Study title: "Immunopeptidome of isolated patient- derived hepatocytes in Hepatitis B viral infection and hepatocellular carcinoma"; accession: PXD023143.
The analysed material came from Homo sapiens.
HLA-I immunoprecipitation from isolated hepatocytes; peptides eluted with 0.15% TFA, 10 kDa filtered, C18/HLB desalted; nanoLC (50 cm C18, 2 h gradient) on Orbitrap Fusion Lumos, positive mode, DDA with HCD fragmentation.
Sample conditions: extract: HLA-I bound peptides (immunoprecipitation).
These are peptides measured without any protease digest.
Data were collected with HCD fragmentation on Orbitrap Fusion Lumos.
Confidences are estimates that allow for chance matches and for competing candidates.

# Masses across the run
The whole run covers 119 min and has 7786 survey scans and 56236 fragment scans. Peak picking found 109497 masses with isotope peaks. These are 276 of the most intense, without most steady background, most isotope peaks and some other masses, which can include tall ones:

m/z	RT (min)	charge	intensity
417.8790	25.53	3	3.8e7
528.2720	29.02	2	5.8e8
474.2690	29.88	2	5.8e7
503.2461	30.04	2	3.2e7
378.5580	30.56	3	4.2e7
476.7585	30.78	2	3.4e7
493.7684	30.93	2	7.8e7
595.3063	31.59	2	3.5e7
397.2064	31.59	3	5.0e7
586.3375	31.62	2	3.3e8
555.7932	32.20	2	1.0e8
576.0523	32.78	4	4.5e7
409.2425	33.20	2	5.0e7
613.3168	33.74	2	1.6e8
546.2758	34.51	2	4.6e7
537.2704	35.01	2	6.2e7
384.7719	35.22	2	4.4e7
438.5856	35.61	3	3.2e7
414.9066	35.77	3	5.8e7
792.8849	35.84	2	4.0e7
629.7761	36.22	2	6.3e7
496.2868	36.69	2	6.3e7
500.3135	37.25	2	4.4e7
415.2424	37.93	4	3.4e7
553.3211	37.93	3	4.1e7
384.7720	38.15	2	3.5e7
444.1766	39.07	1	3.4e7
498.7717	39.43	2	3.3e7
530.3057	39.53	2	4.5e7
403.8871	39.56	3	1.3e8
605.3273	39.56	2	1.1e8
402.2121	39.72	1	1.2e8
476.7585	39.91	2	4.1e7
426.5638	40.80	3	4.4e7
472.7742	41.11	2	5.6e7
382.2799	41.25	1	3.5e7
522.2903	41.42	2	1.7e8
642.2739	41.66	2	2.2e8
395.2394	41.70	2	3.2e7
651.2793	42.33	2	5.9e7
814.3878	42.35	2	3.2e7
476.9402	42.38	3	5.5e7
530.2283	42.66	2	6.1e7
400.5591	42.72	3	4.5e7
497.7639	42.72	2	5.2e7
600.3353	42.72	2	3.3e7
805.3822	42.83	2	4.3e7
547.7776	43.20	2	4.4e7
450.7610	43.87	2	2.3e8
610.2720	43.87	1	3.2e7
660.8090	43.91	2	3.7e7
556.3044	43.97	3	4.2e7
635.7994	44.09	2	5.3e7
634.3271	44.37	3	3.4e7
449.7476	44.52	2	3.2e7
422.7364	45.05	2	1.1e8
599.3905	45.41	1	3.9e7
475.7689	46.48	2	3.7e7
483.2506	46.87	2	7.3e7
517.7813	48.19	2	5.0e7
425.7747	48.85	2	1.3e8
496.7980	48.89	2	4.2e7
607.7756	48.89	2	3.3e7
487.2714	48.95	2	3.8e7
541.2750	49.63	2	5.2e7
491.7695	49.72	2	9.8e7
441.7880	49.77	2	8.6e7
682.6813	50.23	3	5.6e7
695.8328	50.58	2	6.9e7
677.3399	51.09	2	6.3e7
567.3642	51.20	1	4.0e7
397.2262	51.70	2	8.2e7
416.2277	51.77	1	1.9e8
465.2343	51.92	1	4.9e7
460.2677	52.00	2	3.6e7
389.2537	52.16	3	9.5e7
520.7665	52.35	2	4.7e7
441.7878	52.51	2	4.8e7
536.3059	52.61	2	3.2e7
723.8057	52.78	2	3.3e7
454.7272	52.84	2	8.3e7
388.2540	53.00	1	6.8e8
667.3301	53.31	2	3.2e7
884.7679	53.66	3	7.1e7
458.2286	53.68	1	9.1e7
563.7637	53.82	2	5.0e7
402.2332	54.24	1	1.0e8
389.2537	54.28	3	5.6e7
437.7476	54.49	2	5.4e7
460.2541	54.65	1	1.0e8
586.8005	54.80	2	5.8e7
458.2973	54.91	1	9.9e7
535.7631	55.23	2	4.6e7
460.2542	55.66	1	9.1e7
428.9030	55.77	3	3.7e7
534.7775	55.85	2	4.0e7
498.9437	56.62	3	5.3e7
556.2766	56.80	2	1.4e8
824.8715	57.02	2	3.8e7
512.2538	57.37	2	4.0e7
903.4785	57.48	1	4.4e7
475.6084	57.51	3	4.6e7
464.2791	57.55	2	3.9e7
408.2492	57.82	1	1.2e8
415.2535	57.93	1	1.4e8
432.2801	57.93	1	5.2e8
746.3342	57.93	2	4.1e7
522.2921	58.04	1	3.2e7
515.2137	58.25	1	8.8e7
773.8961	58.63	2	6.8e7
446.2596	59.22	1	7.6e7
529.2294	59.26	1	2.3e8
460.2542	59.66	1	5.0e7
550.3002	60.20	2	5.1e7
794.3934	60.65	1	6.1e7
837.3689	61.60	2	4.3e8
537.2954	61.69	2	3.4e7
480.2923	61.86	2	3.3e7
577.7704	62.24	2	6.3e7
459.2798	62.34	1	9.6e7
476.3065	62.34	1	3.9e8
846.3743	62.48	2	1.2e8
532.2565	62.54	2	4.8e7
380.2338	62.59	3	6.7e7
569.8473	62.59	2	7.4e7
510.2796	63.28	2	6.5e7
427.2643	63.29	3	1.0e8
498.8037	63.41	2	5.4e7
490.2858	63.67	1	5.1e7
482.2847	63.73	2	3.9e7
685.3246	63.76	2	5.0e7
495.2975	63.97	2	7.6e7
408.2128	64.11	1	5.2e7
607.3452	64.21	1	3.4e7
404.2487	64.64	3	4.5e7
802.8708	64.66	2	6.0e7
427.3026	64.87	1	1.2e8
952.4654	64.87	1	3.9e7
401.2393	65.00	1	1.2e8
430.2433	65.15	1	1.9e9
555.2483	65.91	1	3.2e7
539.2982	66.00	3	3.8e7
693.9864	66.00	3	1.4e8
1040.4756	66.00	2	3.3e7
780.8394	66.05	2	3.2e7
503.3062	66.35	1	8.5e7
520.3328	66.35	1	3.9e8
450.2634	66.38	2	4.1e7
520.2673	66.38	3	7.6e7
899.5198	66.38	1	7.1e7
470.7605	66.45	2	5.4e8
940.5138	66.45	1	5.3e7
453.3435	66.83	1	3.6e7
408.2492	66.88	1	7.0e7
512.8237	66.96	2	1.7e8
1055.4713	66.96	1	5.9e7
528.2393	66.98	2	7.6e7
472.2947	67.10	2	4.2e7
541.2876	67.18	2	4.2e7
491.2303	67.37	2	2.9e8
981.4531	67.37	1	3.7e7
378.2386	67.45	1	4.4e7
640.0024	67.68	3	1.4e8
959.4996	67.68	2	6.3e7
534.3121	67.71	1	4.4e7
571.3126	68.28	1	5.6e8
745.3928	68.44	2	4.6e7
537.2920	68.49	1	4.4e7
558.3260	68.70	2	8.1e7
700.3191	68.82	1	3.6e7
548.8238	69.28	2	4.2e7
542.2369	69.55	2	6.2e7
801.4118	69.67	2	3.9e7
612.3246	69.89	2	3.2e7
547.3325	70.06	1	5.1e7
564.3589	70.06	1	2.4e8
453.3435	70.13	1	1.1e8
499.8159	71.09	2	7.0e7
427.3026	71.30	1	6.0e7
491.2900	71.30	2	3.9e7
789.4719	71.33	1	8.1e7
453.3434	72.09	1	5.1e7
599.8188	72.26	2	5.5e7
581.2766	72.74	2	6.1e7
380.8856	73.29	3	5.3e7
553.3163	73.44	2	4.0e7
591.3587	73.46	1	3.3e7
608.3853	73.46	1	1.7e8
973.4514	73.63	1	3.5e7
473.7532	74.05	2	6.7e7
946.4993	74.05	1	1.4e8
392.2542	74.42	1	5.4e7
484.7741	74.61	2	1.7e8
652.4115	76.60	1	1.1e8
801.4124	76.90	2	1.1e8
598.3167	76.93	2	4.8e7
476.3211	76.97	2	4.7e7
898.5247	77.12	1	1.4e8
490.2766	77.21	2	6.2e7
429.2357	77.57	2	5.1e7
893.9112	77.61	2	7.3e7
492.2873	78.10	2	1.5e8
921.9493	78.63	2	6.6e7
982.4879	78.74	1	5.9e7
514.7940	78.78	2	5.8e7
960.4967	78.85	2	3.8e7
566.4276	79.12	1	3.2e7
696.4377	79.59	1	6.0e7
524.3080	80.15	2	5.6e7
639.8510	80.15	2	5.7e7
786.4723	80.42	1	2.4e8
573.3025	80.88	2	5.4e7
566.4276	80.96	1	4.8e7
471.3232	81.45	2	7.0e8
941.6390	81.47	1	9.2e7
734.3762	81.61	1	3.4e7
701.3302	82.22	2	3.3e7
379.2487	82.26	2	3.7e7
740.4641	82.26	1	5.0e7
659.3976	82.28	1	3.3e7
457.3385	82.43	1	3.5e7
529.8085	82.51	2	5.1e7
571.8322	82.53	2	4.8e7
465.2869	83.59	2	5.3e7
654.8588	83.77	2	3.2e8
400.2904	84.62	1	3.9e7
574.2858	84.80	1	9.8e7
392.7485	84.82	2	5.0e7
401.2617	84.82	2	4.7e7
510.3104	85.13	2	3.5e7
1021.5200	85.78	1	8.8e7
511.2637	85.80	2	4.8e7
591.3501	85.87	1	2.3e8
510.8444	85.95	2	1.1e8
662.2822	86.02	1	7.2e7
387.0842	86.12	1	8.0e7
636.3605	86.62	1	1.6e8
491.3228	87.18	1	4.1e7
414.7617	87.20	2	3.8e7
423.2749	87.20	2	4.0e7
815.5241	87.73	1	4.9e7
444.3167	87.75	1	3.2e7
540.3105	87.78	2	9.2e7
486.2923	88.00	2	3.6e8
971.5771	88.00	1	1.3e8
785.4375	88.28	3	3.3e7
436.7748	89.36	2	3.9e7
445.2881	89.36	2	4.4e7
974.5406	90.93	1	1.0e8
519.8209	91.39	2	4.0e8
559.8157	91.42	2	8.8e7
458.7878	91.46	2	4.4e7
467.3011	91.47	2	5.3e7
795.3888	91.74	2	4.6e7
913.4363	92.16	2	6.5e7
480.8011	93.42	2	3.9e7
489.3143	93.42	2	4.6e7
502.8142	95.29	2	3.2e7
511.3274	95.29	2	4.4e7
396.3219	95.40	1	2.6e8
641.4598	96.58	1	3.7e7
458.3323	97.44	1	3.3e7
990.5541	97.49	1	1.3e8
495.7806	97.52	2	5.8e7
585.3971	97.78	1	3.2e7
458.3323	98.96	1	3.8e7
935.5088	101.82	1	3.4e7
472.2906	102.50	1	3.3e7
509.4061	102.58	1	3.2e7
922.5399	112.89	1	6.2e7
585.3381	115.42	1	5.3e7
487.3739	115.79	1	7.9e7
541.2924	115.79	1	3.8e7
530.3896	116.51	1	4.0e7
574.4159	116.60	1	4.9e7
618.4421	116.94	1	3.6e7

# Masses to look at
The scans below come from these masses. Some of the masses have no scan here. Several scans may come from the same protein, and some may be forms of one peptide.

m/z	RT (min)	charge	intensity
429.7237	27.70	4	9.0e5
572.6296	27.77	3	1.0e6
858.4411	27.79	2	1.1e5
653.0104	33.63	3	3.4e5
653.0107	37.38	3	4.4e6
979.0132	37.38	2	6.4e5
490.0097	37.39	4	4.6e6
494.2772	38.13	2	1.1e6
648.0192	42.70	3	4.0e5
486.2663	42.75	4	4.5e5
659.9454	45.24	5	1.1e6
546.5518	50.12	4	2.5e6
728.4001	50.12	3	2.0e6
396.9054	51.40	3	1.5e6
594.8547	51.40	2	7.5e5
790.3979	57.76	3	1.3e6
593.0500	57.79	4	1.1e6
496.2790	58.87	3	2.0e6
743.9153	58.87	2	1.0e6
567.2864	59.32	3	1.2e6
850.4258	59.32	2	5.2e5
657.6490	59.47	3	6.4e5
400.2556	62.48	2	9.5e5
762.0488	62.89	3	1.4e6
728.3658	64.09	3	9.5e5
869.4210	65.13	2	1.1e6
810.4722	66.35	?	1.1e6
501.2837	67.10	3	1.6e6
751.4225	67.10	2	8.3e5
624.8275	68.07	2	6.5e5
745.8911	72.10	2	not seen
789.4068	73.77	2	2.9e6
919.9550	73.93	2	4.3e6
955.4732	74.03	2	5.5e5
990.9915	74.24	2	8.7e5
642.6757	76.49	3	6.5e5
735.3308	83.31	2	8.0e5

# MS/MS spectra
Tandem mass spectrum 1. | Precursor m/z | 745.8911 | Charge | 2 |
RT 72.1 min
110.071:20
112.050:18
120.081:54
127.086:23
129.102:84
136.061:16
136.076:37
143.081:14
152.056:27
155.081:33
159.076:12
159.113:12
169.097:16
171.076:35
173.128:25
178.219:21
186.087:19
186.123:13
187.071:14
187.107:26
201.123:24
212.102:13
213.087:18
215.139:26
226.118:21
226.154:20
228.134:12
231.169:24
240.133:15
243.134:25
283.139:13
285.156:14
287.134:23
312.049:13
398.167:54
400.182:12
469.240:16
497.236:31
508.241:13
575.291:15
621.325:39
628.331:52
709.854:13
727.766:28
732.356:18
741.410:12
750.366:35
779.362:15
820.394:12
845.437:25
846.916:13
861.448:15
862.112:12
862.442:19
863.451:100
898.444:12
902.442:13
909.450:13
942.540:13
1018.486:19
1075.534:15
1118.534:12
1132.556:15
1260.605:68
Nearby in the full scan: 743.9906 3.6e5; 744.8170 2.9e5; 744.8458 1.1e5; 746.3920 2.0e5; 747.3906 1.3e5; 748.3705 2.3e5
Candidate sequences:
  LEKSYELPDGQVI, 99%
From: Actin, cytoplasmic 2 (ACTG1, P63261) (or a close relative)
Ions assigned: 231.17 [y2]; 628.33 [y6]; 741.41 [y7]; 243.13 [b2]; 621.33 [b5]; 750.37 [b6]; 863.45 [b7]; 1075.53 [b9]; 1132.56 [b10]; 1260.61 [b11]; 732.36 [b6-H2O]; 845.44 [b7-H2O]; 215.14 [a2]; 285.16 [int GQV]; 398.17 [int PDGQ]; 400.18 [int DGQV]; 497.24 [int PDGQV]; 508.24 [int EKSY]; 136.08 [immonium Y]

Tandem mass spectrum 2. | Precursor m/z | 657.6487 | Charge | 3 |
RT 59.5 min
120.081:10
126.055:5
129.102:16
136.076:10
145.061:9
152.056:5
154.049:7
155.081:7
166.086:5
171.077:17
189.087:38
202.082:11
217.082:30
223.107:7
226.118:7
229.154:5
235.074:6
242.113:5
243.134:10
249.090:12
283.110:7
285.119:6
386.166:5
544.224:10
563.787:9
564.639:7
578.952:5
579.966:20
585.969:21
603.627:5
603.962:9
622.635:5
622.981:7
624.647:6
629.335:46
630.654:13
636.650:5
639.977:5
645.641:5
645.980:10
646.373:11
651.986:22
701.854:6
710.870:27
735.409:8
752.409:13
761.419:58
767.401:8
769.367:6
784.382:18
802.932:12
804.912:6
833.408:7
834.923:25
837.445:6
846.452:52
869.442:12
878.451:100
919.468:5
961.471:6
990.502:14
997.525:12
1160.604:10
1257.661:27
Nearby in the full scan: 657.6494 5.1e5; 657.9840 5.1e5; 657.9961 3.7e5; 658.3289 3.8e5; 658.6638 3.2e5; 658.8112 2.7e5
Candidate sequences:
  SGGTTM[Oxidation]YPGIADRMQKEI, 99%
From: Actin, cytoplasmic 2 (ACTG1, P63261) (or a close relative)
Ions assigned: 919.47 [y7]; 990.50 [y8]; 1160.60 [y10]; 1257.66 [y11]; 629.34 [y11²⁺]; 710.87 [y12²⁺]; 784.38 [y13²⁺]; 145.06 [b2]; 202.08 [b3]; 243.13 [y2-H2O]; 701.85 [y12-H2O²⁺]; 285.12 [b4-H2O]; 386.17 [b5-H2O]; 136.08 [immonium Y]

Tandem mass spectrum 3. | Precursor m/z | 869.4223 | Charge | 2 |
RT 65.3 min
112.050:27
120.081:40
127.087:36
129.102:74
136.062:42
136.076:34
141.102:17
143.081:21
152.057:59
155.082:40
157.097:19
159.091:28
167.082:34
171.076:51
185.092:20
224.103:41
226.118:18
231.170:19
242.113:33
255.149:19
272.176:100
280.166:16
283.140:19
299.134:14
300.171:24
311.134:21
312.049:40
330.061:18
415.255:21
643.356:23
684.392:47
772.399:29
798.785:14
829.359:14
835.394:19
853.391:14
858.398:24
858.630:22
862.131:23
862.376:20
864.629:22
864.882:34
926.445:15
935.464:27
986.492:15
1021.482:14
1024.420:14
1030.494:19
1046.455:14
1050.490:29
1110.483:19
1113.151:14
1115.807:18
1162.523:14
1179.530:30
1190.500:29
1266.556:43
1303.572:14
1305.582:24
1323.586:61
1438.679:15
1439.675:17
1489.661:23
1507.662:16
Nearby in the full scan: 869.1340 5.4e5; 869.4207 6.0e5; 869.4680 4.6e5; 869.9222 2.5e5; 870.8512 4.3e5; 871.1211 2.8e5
Candidate sequences:
  WISKQEYDESGPSIV, 99%
From: Actin, cytoplasmic 2 (ACTG1, P63261) (or a close relative)
Ions assigned: 231.17 [y2]; 415.26 [y4]; 1438.68 [y13]; 300.17 [b2]; 643.36 [b5]; 772.40 [b6]; 935.46 [b7]; 1050.49 [b8]; 1179.53 [b9]; 1266.56 [b10]; 1323.59 [b11]; 1507.66 [b13]; 1305.58 [b11-H2O]; 1489.66 [b13-H2O]; 272.18 [a2]; 224.10 [int SGP-H2O]; 242.11 [int SGP]; 136.08 [immonium Y]; 159.09 [immonium W]; 1439.68 [y13 M+1]

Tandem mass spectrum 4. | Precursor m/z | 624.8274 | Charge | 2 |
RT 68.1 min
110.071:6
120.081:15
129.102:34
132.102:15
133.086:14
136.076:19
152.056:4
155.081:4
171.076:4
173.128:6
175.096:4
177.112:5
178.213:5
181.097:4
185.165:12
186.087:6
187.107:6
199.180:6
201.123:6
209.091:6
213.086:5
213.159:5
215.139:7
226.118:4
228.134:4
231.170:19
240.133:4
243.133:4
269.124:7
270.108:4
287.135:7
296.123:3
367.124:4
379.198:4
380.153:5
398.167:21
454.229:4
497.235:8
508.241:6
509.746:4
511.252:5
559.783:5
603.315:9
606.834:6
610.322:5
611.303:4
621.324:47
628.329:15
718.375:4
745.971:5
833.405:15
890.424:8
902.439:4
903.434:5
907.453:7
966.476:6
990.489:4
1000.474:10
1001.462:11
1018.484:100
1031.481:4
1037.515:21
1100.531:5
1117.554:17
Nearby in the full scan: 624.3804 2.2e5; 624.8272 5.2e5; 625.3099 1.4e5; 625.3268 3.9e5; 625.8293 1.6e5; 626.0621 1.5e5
Against scan 1, this peptide measures about 242.13 Da lighter. The peaks in common include that scan's y2 and y6. Shifted by that mass: that scan's b5 to 379.20 (b3 here), b6 to 508.24 (b4 here), b7 to 621.32 (b5 here), b9 to 833.41 (b7 here), b10 to 890.42 (b8 here).
Candidate sequences:
  KSYELPDGQVI, 99%
From: Actin, cytoplasmic 2 (ACTG1, P63261) (or a close relative)
Ions assigned: 132.10 [y1]; 231.17 [y2]; 628.33 [y6]; 379.20 [b3]; 508.24 [b4]; 621.32 [b5]; 718.38 [b6]; 833.41 [b7]; 890.42 [b8]; 1018.48 [b9]; 509.75 [b9²⁺]; 1117.55 [b10]; 213.16 [y2-H2O]; 610.32 [y6-H2O]; 611.30 [y6-NH3]; 603.32 [b5-H2O]; 1000.47 [b9-H2O]; 1001.46 [b9-NH3]; 1100.53 [b10-NH3]; 990.49 [a9]; 186.09 [int GQ]; 213.09 [int PD]; 215.14 [int EL-CO]; 228.13 [int QV]; 243.13 [int EL]; 270.11 [int PDG]; 398.17 [int PDGQ]; 497.24 [int PDGQV]; 136.08 [immonium Y]

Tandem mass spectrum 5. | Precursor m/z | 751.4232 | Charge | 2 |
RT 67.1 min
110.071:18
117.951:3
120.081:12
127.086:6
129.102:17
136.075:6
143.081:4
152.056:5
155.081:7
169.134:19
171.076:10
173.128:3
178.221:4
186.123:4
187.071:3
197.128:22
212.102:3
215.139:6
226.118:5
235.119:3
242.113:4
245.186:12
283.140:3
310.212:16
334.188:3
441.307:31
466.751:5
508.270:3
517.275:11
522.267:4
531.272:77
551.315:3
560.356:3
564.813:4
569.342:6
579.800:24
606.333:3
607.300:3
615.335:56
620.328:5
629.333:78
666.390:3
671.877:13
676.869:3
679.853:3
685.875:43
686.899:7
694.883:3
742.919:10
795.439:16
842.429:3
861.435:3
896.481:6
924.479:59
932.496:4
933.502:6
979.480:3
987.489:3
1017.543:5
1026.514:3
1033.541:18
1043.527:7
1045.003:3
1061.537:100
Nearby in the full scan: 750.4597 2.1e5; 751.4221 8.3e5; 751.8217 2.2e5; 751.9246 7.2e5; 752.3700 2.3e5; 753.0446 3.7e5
Candidate sequences:
  ELRVAPEEHPVLL, 98%
From: Actin, cytoplasmic 2 (ACTG1, P63261) (or a close relative)
Ions assigned: 245.19 [y2]; 441.31 [y4]; 933.50 [y8]; 686.90 [y12²⁺]; 569.34 [b5]; 666.39 [b6]; 795.44 [b7]; 924.48 [b8]; 1061.54 [b9]; 531.27 [b9²⁺]; 579.80 [b10²⁺]; 629.33 [b11²⁺]; 685.88 [b12²⁺]; 1043.53 [b9-H2O]; 522.27 [b9-H2O²⁺]; 620.33 [b11-H2O²⁺]; 676.87 [b12-H2O²⁺]; 215.14 [a2]; 896.48 [a8]; 1033.54 [a9]; 169.13 [int PV-CO]; 197.13 [int PV]; 235.12 [int HP]; 310.21 [int PVL]; 334.19 [int HPV]; 110.07 [immonium H]

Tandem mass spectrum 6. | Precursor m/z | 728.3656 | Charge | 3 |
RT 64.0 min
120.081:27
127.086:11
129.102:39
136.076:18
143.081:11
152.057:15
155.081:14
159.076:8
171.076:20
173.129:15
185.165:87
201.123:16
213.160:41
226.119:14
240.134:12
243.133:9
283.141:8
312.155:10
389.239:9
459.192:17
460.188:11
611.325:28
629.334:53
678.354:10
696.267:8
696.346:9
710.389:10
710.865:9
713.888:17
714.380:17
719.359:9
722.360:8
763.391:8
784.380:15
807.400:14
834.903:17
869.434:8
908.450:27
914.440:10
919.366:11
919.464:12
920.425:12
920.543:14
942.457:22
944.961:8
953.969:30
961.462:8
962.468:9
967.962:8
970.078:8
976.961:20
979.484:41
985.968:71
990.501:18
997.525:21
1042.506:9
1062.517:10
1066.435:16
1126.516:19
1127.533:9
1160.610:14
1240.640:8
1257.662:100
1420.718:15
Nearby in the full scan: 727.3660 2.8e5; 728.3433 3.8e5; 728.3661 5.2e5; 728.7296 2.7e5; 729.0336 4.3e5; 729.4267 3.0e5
Relative to scan 2, this peptide measures about 212.15 Da heavier. Shared peaks include scan 2's y7, y8, y10, y11, y11²⁺, y12²⁺ and y13²⁺.
Candidate sequences:
  VLSGGTTM[Oxidation]YPGIADRMQKEI, 99%
From: Actin, cytoplasmic 2 (ACTG1, P63261) (or a close relative)
Ions assigned: 389.24 [y3]; 919.46 [y7]; 990.50 [y8]; 1160.61 [y10]; 1257.66 [y11]; 629.33 [y11²⁺]; 1420.72 [y12]; 710.87 [y12²⁺]; 784.38 [y13²⁺]; 834.90 [y14²⁺]; 942.46 [y17²⁺]; 985.97 [y18²⁺]; 1042.51 [y19²⁺]; 213.16 [b2]; 243.13 [y2-H2O]; 1240.64 [y11-NH3]; 953.97 [y18-CH4SO²⁺]; 976.96 [y18-H2O²⁺]; 185.17 [a2]; 722.36 [precursor-H2O³⁺]; 127.09 [int PG-CO]; 155.08 [int PG]; 159.08 [int GT]; 173.13 [int LS-CO]; 201.12 [int LS]; 136.08 [immonium Y]
Another precursor seems to contribute: ESIM[Oxidation]ATEDRQLF (2+, m/z 728.34): 678.35 [y5]; 807.40 [y6]; 908.45 [y7]; 979.48 [y8]; 1126.52 [y9]

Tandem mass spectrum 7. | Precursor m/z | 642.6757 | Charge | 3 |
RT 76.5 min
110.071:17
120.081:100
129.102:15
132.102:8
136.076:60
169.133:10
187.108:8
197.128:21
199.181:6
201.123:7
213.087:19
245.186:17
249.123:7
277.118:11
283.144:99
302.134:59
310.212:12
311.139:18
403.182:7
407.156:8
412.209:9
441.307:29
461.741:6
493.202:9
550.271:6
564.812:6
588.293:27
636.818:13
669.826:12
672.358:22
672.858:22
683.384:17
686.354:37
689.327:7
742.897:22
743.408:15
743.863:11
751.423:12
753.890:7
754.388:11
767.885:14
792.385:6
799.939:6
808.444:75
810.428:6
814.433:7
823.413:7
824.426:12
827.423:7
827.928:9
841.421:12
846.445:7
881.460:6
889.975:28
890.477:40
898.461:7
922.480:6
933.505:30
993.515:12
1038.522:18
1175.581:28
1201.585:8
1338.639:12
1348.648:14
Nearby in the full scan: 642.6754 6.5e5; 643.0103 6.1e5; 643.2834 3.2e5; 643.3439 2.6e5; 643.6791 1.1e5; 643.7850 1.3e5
Compared with scan 5, this peptide measures about 424.17 Da heavier. Shared peaks include scan 5's y2, y4 and y8. Moved by the same mass, divided by the ion's charge: scan 5's b5 to 993.52 (b8 here), b8 to 1348.65 (b11 here), b11²⁺ to 841.42 (b14²⁺ here).
Candidate sequences:
  FYNELRVAPEEHPVLL, 98%
From: Actin, cytoplasmic 2 (ACTG1, P63261) (or a close relative)
Ions assigned: 132.10 [y1]; 245.19 [y2]; 441.31 [y4]; 933.51 [y8]; 751.42 [y13²⁺]; 808.44 [y14²⁺]; 889.98 [y15²⁺]; 311.14 [b2]; 823.41 [b6]; 412.21 [b6²⁺]; 922.48 [b7]; 461.74 [b7²⁺]; 993.52 [b8]; 1348.65 [b11]; 841.42 [b14²⁺]; 881.46 [y15-NH3²⁺]; 283.14 [a2]; 169.13 [int PV-CO]; 197.13 [int PV]; 310.21 [int PVL]; 407.16 [int YNE]; 493.20 [int PEEH]; 689.33 [int PEEHPV]; 110.07 [immonium H]; 120.08 [immonium F]; 136.08 [immonium Y]; 890.48 [y15²⁺ M+1]

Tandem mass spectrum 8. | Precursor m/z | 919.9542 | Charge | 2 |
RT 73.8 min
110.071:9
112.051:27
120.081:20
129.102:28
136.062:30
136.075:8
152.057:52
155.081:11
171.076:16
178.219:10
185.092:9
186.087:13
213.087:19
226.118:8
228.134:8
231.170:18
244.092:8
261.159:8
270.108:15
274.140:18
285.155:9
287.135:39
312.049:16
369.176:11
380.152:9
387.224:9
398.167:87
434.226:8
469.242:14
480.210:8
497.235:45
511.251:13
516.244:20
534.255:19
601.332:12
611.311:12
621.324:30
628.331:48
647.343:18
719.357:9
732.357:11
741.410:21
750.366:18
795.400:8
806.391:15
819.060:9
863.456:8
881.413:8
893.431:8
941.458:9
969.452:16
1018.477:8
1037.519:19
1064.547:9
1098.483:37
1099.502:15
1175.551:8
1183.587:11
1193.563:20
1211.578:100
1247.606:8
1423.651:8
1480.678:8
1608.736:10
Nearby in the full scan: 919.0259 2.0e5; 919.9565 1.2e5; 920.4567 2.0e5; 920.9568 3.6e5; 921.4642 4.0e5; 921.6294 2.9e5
Compared with scan 1, this peptide measures about 348.13 Da heavier. Recurring here: that scan's y2, y6 and y7. Shifted by that mass: scan 1's b5 to 969.45 (b9 here), b6 to 1098.48 (b10 here), b7 to 1211.58 (b11 here), b9 to 1423.65 (b13 here), b10 to 1480.68 (b14 here).
Candidate sequences:
  SSSSLEKSYELPDGQVI, 99%
From: Actin, cytoplasmic 2 (ACTG1, P63261) (or a close relative)
Ions assigned: 231.17 [y2]; 628.33 [y6]; 741.41 [y7]; 719.36 [b7]; 806.39 [b8]; 969.45 [b9]; 1098.48 [b10]; 1211.58 [b11]; 1423.65 [b13]; 1480.68 [b14]; 1608.74 [b15]; 244.09 [b3-H2O]; 1193.56 [b11-H2O]; 941.46 [a9]; 1183.59 [a11]; 270.11 [int PDG]; 285.16 [int GQV]; 398.17 [int PDGQ]; 497.24 [int PDGQV]; 136.08 [immonium Y]

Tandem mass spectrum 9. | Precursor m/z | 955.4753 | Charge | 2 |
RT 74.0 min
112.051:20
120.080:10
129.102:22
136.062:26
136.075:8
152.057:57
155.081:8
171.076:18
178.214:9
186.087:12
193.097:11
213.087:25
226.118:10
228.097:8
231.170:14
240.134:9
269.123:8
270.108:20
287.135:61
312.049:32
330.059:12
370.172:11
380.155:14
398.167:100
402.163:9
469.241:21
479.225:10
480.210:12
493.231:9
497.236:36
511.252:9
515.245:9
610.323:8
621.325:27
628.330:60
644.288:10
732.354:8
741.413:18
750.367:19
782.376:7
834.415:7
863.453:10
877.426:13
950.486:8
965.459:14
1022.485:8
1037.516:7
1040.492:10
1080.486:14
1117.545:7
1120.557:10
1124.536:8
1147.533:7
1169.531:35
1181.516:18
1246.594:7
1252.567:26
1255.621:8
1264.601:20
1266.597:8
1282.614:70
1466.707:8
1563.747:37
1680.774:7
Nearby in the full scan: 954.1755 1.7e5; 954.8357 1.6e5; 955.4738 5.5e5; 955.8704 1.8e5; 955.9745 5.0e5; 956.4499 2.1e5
Relative to scan 8, this peptide measures about 71.04 Da heavier. The peaks in common include scan 8's y2, y6 and y7. Moved by the same mass: that scan's b8 to 877.43 (b9 here), b9 to 1040.49 (b10 here), b10 to 1169.53 (b11 here), b11 to 1282.61 (b12 here).
Candidate sequences:
  ASSSSLEKSYELPDGQVI, 90%
From: Actin, cytoplasmic 2 (ACTG1, P63261) (or a close relative)
Ions assigned: 231.17 [y2]; 628.33 [y6]; 741.41 [y7]; 1120.56 [y10]; 877.43 [b9]; 1040.49 [b10]; 1169.53 [b11]; 1282.61 [b12]; 610.32 [y6-H2O]; 228.10 [b3-H2O]; 402.16 [b5-H2O]; 515.25 [b6-H2O]; 644.29 [b7-H2O]; 1022.49 [b10-H2O]; 1264.60 [b12-H2O]; 270.11 [int PDG]; 398.17 [int PDGQ]; 493.23 [int SYEL]; 497.24 [int PDGQV]; 136.08 [immonium Y]

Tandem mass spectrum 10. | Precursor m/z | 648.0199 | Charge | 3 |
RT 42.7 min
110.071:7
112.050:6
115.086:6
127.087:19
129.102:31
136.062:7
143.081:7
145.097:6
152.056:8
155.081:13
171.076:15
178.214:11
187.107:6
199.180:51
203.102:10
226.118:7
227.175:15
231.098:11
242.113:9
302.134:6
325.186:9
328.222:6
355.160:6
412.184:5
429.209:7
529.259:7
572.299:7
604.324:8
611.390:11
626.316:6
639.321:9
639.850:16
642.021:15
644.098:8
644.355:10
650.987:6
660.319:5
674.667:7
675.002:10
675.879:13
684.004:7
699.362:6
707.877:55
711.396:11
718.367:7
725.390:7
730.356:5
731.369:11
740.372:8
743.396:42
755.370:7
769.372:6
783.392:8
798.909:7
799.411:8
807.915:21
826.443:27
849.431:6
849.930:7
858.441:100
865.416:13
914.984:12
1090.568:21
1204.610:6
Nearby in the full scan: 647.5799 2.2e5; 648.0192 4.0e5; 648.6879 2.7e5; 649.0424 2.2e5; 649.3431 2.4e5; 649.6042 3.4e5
Candidate sequences:
  LLTEAPLNPKANREKM[Oxidation]T, 99%
From: Actin, cytoplasmic 2 (ACTG1, P63261) (or a close relative)
Ions assigned: 865.42 [y7]; 1090.57 [y9]; 1204.61 [y10]; 707.88 [y12²⁺]; 743.40 [y13²⁺]; 807.92 [y14²⁺]; 858.44 [y15²⁺]; 914.98 [y16²⁺]; 227.18 [b2]; 328.22 [b3]; 203.10 [y2-CH4SO]; 675.88 [y12-CH4SO²⁺]; 699.36 [y12-NH3²⁺]; 711.40 [y13-CH4SO²⁺]; 798.91 [y14-H2O²⁺]; 799.41 [y14-NH3²⁺]; 826.44 [y15-CH4SO²⁺]; 849.43 [y15-H2O²⁺]; 849.93 [y15-NH3²⁺]; 199.18 [a2]; 642.02 [precursor-H2O³⁺]; 231.10 [int TE]; 302.13 [int TEA]; 325.19 [int PLN]

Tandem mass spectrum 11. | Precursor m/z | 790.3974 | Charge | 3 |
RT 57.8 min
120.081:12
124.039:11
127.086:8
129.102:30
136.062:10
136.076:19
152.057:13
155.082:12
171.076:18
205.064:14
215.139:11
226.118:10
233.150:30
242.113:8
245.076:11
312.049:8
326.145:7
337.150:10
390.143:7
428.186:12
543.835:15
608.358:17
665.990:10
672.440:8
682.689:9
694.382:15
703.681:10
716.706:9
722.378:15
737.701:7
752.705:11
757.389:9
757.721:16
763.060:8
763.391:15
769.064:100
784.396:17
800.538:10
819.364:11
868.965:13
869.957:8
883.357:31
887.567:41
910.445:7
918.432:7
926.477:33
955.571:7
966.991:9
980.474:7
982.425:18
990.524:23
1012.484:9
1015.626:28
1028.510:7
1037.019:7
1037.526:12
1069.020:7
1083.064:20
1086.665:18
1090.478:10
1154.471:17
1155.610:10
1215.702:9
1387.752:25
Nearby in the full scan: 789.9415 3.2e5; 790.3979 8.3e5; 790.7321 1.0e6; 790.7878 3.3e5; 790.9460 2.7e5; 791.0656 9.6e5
Candidate sequences:
  GM[Oxidation]GQKDSYVGDEAQSKRGILTL, 99%
From: Actin, cytoplasmic 2 (ACTG1, P63261) (or a close relative)
Ions assigned: 233.15 [y2]; 672.44 [y6]; 800.54 [y7]; 887.57 [y8]; 1015.63 [y9]; 1086.67 [y10]; 543.84 [y10²⁺]; 1215.70 [y11]; 608.36 [y11²⁺]; 1387.75 [y13]; 694.38 [y13²⁺]; 868.97 [y16²⁺]; 926.48 [y17²⁺]; 990.52 [y18²⁺]; 1083.06 [y20²⁺]; 722.38 [y20³⁺]; 205.06 [b2]; 390.14 [b4]; 883.36 [b8]; 982.43 [b9]; 1154.47 [b11]; 1012.48 [b19²⁺]; 1069.02 [b20²⁺]; 215.14 [y2-H2O]; 326.15 [b4-CH4SO]; 819.36 [b8-CH4SO]; 918.43 [b9-CH4SO]; 1090.48 [b11-CH4SO]; 769.06 [precursor-CH4SO³⁺]; 784.40 [precursor-H2O³⁺]; 245.08 [int DE]; 136.08 [immonium Y]

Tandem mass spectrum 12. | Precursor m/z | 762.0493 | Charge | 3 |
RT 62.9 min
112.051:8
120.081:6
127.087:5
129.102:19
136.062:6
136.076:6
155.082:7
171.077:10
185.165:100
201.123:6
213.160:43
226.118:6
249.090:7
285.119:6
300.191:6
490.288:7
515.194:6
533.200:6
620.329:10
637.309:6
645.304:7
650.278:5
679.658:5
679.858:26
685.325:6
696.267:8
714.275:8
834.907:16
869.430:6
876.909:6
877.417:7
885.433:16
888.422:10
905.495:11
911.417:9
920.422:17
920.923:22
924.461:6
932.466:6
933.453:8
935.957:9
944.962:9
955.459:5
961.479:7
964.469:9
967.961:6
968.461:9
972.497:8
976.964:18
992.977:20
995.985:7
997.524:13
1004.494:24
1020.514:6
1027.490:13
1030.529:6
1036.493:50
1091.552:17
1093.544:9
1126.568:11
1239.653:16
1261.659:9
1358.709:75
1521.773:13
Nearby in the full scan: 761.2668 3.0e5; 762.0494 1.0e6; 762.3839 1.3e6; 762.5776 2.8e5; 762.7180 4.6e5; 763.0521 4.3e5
Against scan 6, the neutral mass is about 101.05 Da heavier. Recurring here: that scan's b2. Moved by the same mass: that scan's y3 to 490.29 (y4 here), y7 to 1020.51 (y8 here), y8 to 1091.55 (y9 here), y10 to 1261.66 (y11 here), y11 to 1358.71 (y12 here).
Candidate sequences:
  VLSGGTTM[Oxidation]YPGIADRMQKEIT, 99%
From: Actin, cytoplasmic 2 (ACTG1, P63261) (or a close relative)
Ions assigned: 490.29 [y4]; 905.50 [y7]; 1020.51 [y8]; 1091.55 [y9]; 1261.66 [y11]; 1358.71 [y12]; 679.86 [y12²⁺]; 1521.77 [y13]; 834.91 [y14²⁺]; 885.43 [y15²⁺]; 935.96 [y16²⁺]; 964.47 [y17²⁺]; 992.98 [y18²⁺]; 1036.49 [y19²⁺]; 213.16 [b2]; 300.19 [b3]; 932.47 [y17-CH4SO²⁺]; 955.46 [y17-H2O²⁺]; 1004.49 [y19-CH4SO²⁺]; 1027.49 [y19-H2O²⁺]; 185.17 [a2]; 127.09 [int PG-CO]; 155.08 [int PG]; 201.12 [int LS]; 249.09 [int TM[Oxidation]]; 136.08 [immonium Y]

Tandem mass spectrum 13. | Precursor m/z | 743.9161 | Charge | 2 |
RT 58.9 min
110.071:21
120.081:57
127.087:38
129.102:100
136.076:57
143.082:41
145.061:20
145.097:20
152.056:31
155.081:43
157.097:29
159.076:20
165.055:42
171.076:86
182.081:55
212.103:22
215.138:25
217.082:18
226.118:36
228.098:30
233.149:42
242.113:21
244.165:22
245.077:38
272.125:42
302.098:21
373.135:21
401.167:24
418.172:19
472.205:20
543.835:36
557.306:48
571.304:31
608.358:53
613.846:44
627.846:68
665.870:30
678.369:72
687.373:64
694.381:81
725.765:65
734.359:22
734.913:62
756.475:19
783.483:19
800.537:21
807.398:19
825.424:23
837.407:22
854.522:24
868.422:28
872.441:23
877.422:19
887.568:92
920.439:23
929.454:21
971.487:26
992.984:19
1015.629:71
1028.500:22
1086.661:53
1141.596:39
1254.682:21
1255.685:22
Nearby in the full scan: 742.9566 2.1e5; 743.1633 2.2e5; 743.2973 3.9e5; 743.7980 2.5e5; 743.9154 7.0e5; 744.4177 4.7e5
Compared with scan 11, this peptide measures about 882.35 Da lighter. Recurring here: scan 11's y2, y7, y8, y9, y10, y10²⁺, y11²⁺ and y13²⁺. Shifted by that mass, divided by the ion's charge: that scan's b11 to 272.13 (b3 here), b19²⁺ to 571.30 (b11²⁺ here), b20²⁺ to 627.85 (b12²⁺ here).
Candidate sequences:
  VGDEAQSKRGILTL, 99%
From: Actin, cytoplasmic 2 (ACTG1, P63261) (or a close relative)
Ions assigned: 233.15 [y2]; 800.54 [y7]; 887.57 [y8]; 1015.63 [y9]; 1086.66 [y10]; 543.84 [y10²⁺]; 608.36 [y11²⁺]; 665.87 [y12²⁺]; 694.38 [y13²⁺]; 157.10 [b2]; 272.13 [b3]; 401.17 [b4]; 472.21 [b5]; 971.49 [b9]; 1141.60 [b11]; 571.30 [b11²⁺]; 1254.68 [b12]; 627.85 [b12²⁺]; 678.37 [b13²⁺]; 215.14 [y2-H2O]; 129.10 [a2]; 734.91 [precursor-H2O²⁺]; 217.08 [int DE-CO]; 245.08 [int DE]; 302.10 [int GDE]; 373.14 [int GDEA]; 1255.69 [b12 M+1]

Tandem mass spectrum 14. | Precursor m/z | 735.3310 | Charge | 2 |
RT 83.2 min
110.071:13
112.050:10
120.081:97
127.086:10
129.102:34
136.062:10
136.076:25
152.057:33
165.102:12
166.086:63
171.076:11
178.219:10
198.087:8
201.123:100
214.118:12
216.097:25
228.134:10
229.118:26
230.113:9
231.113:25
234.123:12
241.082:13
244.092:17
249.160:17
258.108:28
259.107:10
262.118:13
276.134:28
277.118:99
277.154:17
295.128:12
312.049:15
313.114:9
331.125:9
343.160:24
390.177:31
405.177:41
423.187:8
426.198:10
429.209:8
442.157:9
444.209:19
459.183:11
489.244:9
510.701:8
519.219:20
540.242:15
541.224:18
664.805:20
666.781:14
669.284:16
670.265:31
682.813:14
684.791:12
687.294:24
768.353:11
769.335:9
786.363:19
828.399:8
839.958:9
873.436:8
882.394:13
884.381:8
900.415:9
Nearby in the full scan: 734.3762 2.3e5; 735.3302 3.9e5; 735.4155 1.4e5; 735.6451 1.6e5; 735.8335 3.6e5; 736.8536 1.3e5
Candidate sequences:
  DINTDGAVNFQEF, 99%
From: Protein S100-A8 (S100A8, P05109)
Ions assigned: 166.09 [y1]; 295.13 [y2]; 423.19 [y3]; 229.12 [b2]; 343.16 [b3]; 444.21 [b4]; 687.29 [b7]; 786.36 [b8]; 277.12 [y2-H2O]; 405.18 [y3-H2O]; 426.20 [b4-H2O]; 541.22 [b5-H2O]; 669.28 [b7-H2O]; 670.27 [b7-NH3]; 768.35 [b8-H2O]; 769.34 [b8-NH3]; 882.39 [b9-H2O]; 201.12 [a2]; 198.09 [int NT-H2O]; 214.12 [int VN]; 216.10 [int NT]; 228.13 [int IN]; 230.11 [int QE-CO]; 234.12 [int NF-CO]; 244.09 [int DGA]; 258.11 [int QE]; 262.12 [int NF]; 276.13 [int FQ]; 313.11 [int NTD-H2O]; 331.13 [int NTD]; 390.18 [int NFQ]; 489.24 [int VNFQ]; 519.22 [int NFQE]; 120.08 [immonium F]

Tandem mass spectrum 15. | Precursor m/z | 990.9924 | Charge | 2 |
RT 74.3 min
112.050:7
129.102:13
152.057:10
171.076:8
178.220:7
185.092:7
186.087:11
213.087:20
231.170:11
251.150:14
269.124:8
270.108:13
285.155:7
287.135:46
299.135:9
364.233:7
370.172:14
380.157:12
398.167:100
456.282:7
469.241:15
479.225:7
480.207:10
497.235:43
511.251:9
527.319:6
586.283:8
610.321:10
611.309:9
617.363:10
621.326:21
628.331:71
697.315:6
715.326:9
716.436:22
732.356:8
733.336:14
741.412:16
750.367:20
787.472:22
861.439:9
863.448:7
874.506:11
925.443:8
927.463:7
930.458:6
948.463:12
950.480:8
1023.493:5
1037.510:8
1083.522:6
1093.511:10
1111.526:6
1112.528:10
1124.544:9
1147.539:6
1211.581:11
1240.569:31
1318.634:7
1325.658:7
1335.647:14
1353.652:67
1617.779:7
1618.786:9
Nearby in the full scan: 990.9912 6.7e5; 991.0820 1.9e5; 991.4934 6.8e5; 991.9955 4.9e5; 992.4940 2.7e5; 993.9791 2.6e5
Against scan 9, this peptide measures about 71.03 Da heavier. Shared peaks include that scan's y2, y6 and y7. Shifted by that mass: that scan's b9 to 948.46 (b10 here), b10 to 1111.53 (b11 here), b11 to 1240.57 (b12 here), b12 to 1353.65 (b13 here).
Candidate sequences:
  AASSSSLEKSYELPDGQVI, 90%
From: Actin, cytoplasmic 2 (ACTG1, P63261) (or a close relative)
Ions assigned: 231.17 [y2]; 628.33 [y6]; 741.41 [y7]; 733.34 [b8]; 948.46 [b10]; 1111.53 [b11]; 1240.57 [b12]; 1353.65 [b13]; 925.44 [b18²⁺]; 610.32 [y6-H2O]; 611.31 [y6-NH3]; 299.14 [b4-H2O]; 586.28 [b7-H2O]; 715.33 [b8-H2O]; 930.46 [b10-H2O]; 1093.51 [b11-H2O]; 1335.65 [b13-H2O]; 1325.66 [a13]; 270.11 [int PDG]; 285.16 [int GQV]; 398.17 [int PDGQ]; 497.24 [int PDGQV]

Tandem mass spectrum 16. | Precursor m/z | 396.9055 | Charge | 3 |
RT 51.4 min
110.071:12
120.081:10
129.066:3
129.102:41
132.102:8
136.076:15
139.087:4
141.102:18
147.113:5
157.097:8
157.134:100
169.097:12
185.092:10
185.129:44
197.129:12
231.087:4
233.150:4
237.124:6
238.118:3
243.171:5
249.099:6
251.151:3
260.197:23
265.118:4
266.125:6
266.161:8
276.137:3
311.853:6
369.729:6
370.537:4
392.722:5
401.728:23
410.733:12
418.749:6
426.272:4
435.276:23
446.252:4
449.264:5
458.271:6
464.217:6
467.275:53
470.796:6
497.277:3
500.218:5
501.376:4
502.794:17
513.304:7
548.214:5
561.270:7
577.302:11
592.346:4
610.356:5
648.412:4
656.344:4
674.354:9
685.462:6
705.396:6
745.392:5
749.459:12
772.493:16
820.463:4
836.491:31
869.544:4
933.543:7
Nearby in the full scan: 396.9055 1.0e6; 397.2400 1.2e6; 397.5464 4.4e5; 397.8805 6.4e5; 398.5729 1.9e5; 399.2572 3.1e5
Candidate sequences:
  ALAPSTM[Oxidation]KIKI, 99%
From: Actin, cytoplasmic 2 (ACTG1, P63261) (or a close relative)
Ions assigned: 132.10 [y1]; 260.20 [y2]; 501.38 [y4]; 648.41 [y5]; 749.46 [y6]; 836.49 [y7]; 418.75 [y7²⁺]; 933.54 [y8]; 467.28 [y8²⁺]; 311.85 [y8³⁺]; 502.79 [y9²⁺]; 185.13 [b2]; 243.17 [y2-NH3]; 685.46 [y6-CH4SO]; 772.49 [y7-CH4SO]; 869.54 [y8-CH4SO]; 435.28 [y8-CH4SO²⁺]; 458.27 [y8-H2O²⁺]; 470.80 [y9-CH4SO²⁺]; 157.13 [a2]; 141.10 [int AP-CO]; 157.10 [int PS-CO]; 169.10 [int AP]; 185.09 [int PS]; 276.14 [int M[Oxidation]K]; 464.22 [int STM[Oxidation]K]; 561.27 [int PSTM[Oxidation]K]; 674.35 [int PSTM[Oxidation]KI]

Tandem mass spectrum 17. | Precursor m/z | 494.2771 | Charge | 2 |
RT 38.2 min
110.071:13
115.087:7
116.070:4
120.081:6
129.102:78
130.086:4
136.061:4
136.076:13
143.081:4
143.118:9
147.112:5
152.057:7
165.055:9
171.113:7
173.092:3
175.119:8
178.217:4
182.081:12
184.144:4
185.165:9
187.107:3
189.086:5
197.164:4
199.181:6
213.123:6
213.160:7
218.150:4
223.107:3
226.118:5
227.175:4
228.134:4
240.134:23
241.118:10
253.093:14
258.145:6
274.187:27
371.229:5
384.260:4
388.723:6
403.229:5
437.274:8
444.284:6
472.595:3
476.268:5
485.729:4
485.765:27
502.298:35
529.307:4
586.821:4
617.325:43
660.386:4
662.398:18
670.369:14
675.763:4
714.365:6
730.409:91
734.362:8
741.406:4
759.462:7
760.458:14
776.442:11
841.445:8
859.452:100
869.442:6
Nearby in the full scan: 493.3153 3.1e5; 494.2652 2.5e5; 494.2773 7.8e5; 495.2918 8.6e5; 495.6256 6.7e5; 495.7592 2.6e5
Candidate sequences:
  KEIDVEVR, 99%
From: Pyruvate dehydrogenase E1 component subunit alpha, somatic form, mitochondrial (PDHA1, P08559)
Ions assigned: 175.12 [y1]; 274.19 [y2]; 403.23 [y3]; 502.30 [y4]; 617.33 [y5]; 730.41 [y6]; 859.45 [y7]; 258.15 [b2]; 371.23 [b3]; 714.37 [b6]; 841.45 [y7-H2O]; 240.13 [b2-H2O]; 241.12 [b2-NH3]; 485.77 [precursor-NH3²⁺]

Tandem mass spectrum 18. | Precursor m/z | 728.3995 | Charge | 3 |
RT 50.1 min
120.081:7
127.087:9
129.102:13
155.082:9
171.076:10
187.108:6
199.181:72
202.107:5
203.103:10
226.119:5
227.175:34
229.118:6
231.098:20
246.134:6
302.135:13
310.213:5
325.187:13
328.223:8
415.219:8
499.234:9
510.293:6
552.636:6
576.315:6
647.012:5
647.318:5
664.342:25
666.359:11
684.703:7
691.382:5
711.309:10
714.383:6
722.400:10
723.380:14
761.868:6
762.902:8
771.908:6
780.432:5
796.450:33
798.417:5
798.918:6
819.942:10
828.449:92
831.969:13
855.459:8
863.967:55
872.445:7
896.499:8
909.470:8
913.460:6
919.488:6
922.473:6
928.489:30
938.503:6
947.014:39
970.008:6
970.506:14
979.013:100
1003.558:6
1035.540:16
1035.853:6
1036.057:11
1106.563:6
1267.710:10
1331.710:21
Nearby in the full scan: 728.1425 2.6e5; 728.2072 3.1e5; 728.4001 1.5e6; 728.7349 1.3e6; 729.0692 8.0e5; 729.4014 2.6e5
Against scan 10, this peptide measures about 241.14 Da heavier. The peaks in common include that scan's b2 and b3. Shifted by that mass, divided by the ion's charge: scan 10's y7 to 1106.56 (y9 here), y9 to 1331.71 (y11 here), y12²⁺ to 828.45 (y14²⁺ here), y13²⁺ to 863.97 (y15²⁺ here), y14²⁺ to 928.49 (y16²⁺ here).
Candidate sequences:
  LLTEAPLNPKANREKM[Oxidation]TQI, 90%
From: Actin, cytoplasmic 2 (ACTG1, P63261) (or a close relative)
Ions assigned: 1106.56 [y9]; 1331.71 [y11]; 666.36 [y11²⁺]; 723.38 [y12²⁺]; 828.45 [y14²⁺]; 863.97 [y15²⁺]; 928.49 [y16²⁺]; 979.01 [y17²⁺]; 227.18 [b2]; 328.22 [b3]; 1267.71 [y11-CH4SO]; 691.38 [y12-CH4SO²⁺]; 796.45 [y14-CH4SO²⁺]; 819.94 [y14-NH3²⁺]; 831.97 [y15-CH4SO²⁺]; 855.46 [y15-NH3²⁺]; 919.49 [y16-H2O²⁺]; 947.01 [y17-CH4SO²⁺]; 970.01 [y17-H2O²⁺]; 970.51 [y17-NH3²⁺]; 310.21 [b3-H2O]; 510.29 [b5-H2O]; 199.18 [a2]; 722.40 [precursor-H2O³⁺]; 203.10 [int TE-CO]; 231.10 [int TE]; 302.14 [int TEA]; 325.19 [int PLN]; 415.22 [int LTEA]

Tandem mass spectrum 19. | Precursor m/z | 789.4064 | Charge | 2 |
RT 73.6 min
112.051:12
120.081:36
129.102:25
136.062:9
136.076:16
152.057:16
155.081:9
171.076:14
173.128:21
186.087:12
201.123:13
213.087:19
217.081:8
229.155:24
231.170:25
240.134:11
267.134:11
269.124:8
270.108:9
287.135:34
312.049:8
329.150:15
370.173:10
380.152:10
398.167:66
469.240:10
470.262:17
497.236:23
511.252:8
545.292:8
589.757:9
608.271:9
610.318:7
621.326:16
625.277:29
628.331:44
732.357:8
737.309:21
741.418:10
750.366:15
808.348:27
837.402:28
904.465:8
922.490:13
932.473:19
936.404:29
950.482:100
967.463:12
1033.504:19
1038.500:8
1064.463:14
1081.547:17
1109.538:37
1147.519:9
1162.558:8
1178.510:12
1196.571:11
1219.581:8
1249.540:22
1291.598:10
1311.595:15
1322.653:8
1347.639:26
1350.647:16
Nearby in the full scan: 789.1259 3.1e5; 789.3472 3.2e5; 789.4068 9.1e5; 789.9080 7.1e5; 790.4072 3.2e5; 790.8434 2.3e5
Against scan 1, the neutral mass is about 87.03 Da heavier. Recurring here: that scan's y2, y6 and y7. Shifted by that mass: that scan's b6 to 837.40 (b7 here), b7 to 950.48 (b8 here), b9 to 1162.56 (b10 here), b10 to 1219.58 (b11 here), b11 to 1347.64 (b12 here).
Candidate sequences:
  SLEKSYELPDGQVI, 99%
From: Actin, cytoplasmic 2 (ACTG1, P63261) (or a close relative)
Ions assigned: 231.17 [y2]; 628.33 [y6]; 741.42 [y7]; 201.12 [b2]; 545.29 [b5]; 837.40 [b7]; 950.48 [b8]; 1162.56 [b10]; 1219.58 [b11]; 1347.64 [b12]; 610.32 [y6-H2O]; 932.47 [b8-H2O]; 173.13 [a2]; 922.49 [a8]; 270.11 [int PDG]; 398.17 [int PDGQ]; 497.24 [int PDGQV]; 136.08 [immonium Y]

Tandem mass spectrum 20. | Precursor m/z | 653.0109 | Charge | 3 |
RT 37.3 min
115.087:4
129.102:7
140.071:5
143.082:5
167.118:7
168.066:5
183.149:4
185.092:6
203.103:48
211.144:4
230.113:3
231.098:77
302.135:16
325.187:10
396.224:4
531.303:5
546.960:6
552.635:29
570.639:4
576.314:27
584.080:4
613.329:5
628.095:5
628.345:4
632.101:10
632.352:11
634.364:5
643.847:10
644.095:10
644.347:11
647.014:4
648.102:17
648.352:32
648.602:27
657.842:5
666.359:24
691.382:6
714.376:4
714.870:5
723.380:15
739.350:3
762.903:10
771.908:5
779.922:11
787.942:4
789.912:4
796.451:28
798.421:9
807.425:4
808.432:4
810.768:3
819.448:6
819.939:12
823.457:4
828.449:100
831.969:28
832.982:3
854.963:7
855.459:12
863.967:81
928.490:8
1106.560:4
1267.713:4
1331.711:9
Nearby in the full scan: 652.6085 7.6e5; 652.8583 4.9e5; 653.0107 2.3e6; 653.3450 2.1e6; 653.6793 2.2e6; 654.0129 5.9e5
Relative to scan 18, the neutral mass is about 226.17 Da lighter. The peaks in common include that scan's y9, y11, y11²⁺, y14²⁺, y15²⁺ and y16²⁺.
Candidate sequences:
  TEAPLNPKANREKM[Oxidation]TQI, 90%
From: Actin, cytoplasmic 2 (ACTG1, P63261) (or a close relative)
Ions assigned: 1106.56 [y9]; 1331.71 [y11]; 666.36 [y11²⁺]; 779.92 [y13²⁺]; 828.45 [y14²⁺]; 552.64 [y14³⁺]; 863.97 [y15²⁺]; 576.31 [y15³⁺]; 928.49 [y16²⁺]; 231.10 [b2]; 302.14 [b3]; 1267.71 [y11-CH4SO]; 634.36 [y11-CH4SO²⁺]; 657.84 [y11-NH3²⁺]; 714.38 [y12-H2O²⁺]; 714.87 [y12-NH3²⁺]; 796.45 [y14-CH4SO²⁺]; 819.45 [y14-H2O²⁺]; 819.94 [y14-NH3²⁺]; 831.97 [y15-CH4SO²⁺]; 854.96 [y15-H2O²⁺]; 855.46 [y15-NH3²⁺]; 789.91 [b14-H2O²⁺]; 203.10 [a2]; 183.15 [int PL-CO]; 211.14 [int PL]; 230.11 [int TQ]; 325.19 [int PLN]; 396.22 [int APLN]

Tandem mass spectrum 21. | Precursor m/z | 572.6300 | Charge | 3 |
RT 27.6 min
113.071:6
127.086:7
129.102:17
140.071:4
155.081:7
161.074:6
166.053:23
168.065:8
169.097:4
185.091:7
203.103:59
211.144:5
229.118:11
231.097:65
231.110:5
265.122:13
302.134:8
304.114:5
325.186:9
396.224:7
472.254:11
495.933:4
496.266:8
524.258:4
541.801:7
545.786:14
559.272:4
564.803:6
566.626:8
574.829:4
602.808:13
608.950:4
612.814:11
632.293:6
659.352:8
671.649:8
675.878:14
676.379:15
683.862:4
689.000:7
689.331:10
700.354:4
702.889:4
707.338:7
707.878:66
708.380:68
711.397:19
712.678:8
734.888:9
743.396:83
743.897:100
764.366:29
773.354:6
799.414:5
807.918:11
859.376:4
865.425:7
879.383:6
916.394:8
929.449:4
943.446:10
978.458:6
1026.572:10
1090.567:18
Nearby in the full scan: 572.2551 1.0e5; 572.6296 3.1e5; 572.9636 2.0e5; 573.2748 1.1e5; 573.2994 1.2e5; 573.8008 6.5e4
Relative to scan 10, the neutral mass is about 226.17 Da lighter. Recurring here: that scan's y7, y9, y12²⁺, y13²⁺ and y14²⁺.
Candidate sequences:
  TEAPLNPKANREKM[Oxidation]T, 99%
From: Actin, cytoplasmic 2 (ACTG1, P63261) (or a close relative)
Ions assigned: 865.43 [y7]; 1090.57 [y9]; 545.79 [y9²⁺]; 602.81 [y10²⁺]; 659.35 [y11²⁺]; 707.88 [y12²⁺]; 472.25 [y12³⁺]; 743.40 [y13²⁺]; 495.93 [y13³⁺]; 807.92 [y14²⁺]; 231.10 [b2]; 302.13 [b3]; 1026.57 [y9-CH4SO]; 675.88 [y12-CH4SO²⁺]; 711.40 [y13-CH4SO²⁺]; 734.89 [y13-NH3²⁺]; 203.10 [a2]; 566.63 [precursor-H2O³⁺]; 325.19 [int PLN]; 396.22 [int APLN]; 676.38 [y12-CH4SO²⁺ M+1]; 708.38 [y12²⁺ M+1]; 743.90 [y13²⁺ M+1]

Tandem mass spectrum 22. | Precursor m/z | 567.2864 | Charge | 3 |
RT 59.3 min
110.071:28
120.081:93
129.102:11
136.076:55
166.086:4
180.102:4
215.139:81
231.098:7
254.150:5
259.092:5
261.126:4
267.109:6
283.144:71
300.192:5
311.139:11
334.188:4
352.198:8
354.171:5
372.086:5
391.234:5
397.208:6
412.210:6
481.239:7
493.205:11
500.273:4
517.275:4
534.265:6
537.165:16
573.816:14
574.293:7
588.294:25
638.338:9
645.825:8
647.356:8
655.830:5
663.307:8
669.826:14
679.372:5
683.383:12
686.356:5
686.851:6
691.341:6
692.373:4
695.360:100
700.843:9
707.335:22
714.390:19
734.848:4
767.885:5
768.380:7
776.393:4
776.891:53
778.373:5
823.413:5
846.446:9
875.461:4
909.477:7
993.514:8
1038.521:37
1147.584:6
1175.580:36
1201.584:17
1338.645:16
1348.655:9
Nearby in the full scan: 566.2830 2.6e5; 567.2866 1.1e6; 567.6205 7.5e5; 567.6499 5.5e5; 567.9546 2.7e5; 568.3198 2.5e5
Against scan 7, this peptide measures about 226.17 Da lighter. Shared peaks include scan 7's b2, b6, b6²⁺, b8 and b11. Shifted by that mass, divided by the ion's charge: that scan's y4 to 215.14 (y2 here), y8 to 707.34 (y6 here), y13²⁺ to 638.34 (y11²⁺ here), y14²⁺ to 695.36 (y12²⁺ here), y15²⁺ to 776.89 (y13²⁺ here).
Candidate sequences:
  FYNELRVAPEEHPV, 99%
From: Actin, cytoplasmic 2 (ACTG1, P63261) (or a close relative)
Ions assigned: 215.14 [y2]; 352.20 [y3]; 481.24 [y4]; 707.34 [y6]; 354.17 [y6²⁺]; 778.37 [y7]; 517.28 [y9²⁺]; 573.82 [y10²⁺]; 638.34 [y11²⁺]; 695.36 [y12²⁺]; 776.89 [y13²⁺]; 311.14 [b2]; 823.41 [b6]; 412.21 [b6²⁺]; 993.51 [b8]; 1348.66 [b11]; 334.19 [y3-H2O]; 686.36 [y12-H2O²⁺]; 686.85 [y12-NH3²⁺]; 767.89 [y13-H2O²⁺]; 768.38 [y13-NH3²⁺]; 734.85 [b12-NH3²⁺]; 283.14 [a2]; 231.10 [int EE-CO]; 259.09 [int EE]; 267.11 [int EH]; 397.21 [int VAPE]; 493.21 [int PEEH]; 110.07 [immonium H]; 120.08 [immonium F]; 136.08 [immonium Y]

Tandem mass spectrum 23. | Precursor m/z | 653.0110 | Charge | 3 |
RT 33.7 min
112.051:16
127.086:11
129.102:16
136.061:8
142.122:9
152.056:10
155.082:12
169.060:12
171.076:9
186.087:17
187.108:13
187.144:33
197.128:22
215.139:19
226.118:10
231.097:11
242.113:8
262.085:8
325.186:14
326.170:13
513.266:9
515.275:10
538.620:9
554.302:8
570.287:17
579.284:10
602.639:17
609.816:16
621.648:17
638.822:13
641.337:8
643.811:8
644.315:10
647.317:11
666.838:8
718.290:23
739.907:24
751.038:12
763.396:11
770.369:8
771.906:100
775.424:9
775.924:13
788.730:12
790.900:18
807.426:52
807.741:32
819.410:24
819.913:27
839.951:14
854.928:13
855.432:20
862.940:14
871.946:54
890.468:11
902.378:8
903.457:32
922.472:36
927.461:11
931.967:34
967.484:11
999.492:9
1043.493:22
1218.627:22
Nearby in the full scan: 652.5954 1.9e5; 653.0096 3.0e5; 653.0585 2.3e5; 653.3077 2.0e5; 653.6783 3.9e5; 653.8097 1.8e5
Candidate sequences:
  LTEAPLNPKANREKM[Oxidation]TQ, 90%
From: Actin, cytoplasmic 2 (ACTG1, P63261) (or a close relative)
Ions assigned: 1218.63 [y10]; 609.82 [y10²⁺]; 666.84 [y11²⁺]; 771.91 [y13²⁺]; 807.43 [y14²⁺]; 538.62 [y14³⁺]; 871.95 [y15²⁺]; 922.47 [y16²⁺]; 215.14 [b2]; 231.10 [y2-NH3]; 739.91 [y13-CH4SO²⁺]; 763.40 [y13-NH3²⁺]; 775.42 [y14-CH4SO²⁺]; 839.95 [y15-CH4SO²⁺]; 862.94 [y15-H2O²⁺]; 890.47 [y16-CH4SO²⁺]; 197.13 [b2-H2O]; 326.17 [b3-H2O]; 187.14 [a2]; 325.19 [int PLN]; 775.92 [y14-CH4SO²⁺ M+1]

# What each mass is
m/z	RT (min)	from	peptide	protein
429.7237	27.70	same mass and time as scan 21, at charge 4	TEAPLNPKANREKM[Oxidation]T	ACTG1 (or a close relative)
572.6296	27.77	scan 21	TEAPLNPKANREKM[Oxidation]T	ACTG1 (or a close relative)
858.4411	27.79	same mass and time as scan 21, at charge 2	TEAPLNPKANREKM[Oxidation]T	ACTG1 (or a close relative)
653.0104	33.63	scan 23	LTEAPLNPKANREKM[Oxidation]TQ	ACTG1 (or a close relative)
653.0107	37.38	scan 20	TEAPLNPKANREKM[Oxidation]TQI	ACTG1 (or a close relative)
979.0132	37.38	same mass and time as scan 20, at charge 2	TEAPLNPKANREKM[Oxidation]TQI	ACTG1 (or a close relative)
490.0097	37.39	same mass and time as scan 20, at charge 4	TEAPLNPKANREKM[Oxidation]TQI	ACTG1 (or a close relative)
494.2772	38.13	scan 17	KEIDVEVR	PDHA1
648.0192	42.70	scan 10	LLTEAPLNPKANREKM[Oxidation]T	ACTG1 (or a close relative)
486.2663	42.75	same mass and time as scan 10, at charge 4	LLTEAPLNPKANREKM[Oxidation]T	ACTG1 (or a close relative)
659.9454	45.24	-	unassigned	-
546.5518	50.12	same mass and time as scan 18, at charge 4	LLTEAPLNPKANREKM[Oxidation]TQI	ACTG1 (or a close relative)
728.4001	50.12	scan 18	LLTEAPLNPKANREKM[Oxidation]TQI	ACTG1 (or a close relative)
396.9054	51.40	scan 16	ALAPSTM[Oxidation]KIKI	ACTG1 (or a close relative)
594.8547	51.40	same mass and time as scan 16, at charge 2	ALAPSTM[Oxidation]KIKI	ACTG1 (or a close relative)
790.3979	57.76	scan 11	GM[Oxidation]GQKDSYVGDEAQSKRGILTL	ACTG1 (or a close relative)
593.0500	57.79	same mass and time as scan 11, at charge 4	GM[Oxidation]GQKDSYVGDEAQSKRGILTL	ACTG1 (or a close relative)
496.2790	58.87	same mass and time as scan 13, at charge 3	VGDEAQSKRGILTL	ACTG1 (or a close relative)
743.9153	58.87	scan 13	VGDEAQSKRGILTL	ACTG1 (or a close relative)
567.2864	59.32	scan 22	FYNELRVAPEEHPV	ACTG1 (or a close relative)
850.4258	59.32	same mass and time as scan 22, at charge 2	FYNELRVAPEEHPV	ACTG1 (or a close relative)
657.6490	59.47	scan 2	SGGTTM[Oxidation]YPGIADRMQKEI	ACTG1 (or a close relative)
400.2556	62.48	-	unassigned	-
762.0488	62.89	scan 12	VLSGGTTM[Oxidation]YPGIADRMQKEIT	ACTG1 (or a close relative)
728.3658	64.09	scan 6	VLSGGTTM[Oxidation]YPGIADRMQKEI	ACTG1 (or a close relative)
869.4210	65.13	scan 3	WISKQEYDESGPSIV	ACTG1 (or a close relative)
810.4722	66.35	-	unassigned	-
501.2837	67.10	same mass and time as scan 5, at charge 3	ELRVAPEEHPVLL	ACTG1 (or a close relative)
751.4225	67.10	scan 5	ELRVAPEEHPVLL	ACTG1 (or a close relative)
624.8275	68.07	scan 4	KSYELPDGQVI	ACTG1 (or a close relative)
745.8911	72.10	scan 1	LEKSYELPDGQVI	ACTG1 (or a close relative)
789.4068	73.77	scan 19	SLEKSYELPDGQVI	ACTG1 (or a close relative)
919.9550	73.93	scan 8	SSSSLEKSYELPDGQVI	ACTG1 (or a close relative)
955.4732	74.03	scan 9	ASSSSLEKSYELPDGQVI	ACTG1 (or a close relative)
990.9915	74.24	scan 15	AASSSSLEKSYELPDGQVI	ACTG1 (or a close relative)
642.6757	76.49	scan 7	FYNELRVAPEEHPVLL	ACTG1 (or a close relative)
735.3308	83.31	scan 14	DINTDGAVNFQEF	S100A8

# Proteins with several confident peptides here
- Scans 1, 2, 3, 4, 5, 6, 7, 8, 9, 10, 11, 12, 13, 15, 16, 18, 19, 20, 21, 22 and 23: 21 peptides of Actin, cytoplasmic 2 (ACTG1, P63261). These scans cover residues 46-67, 90-122, 230-248, 298-329 and 356-370 of its 375 residues. Each could also come from a close relative.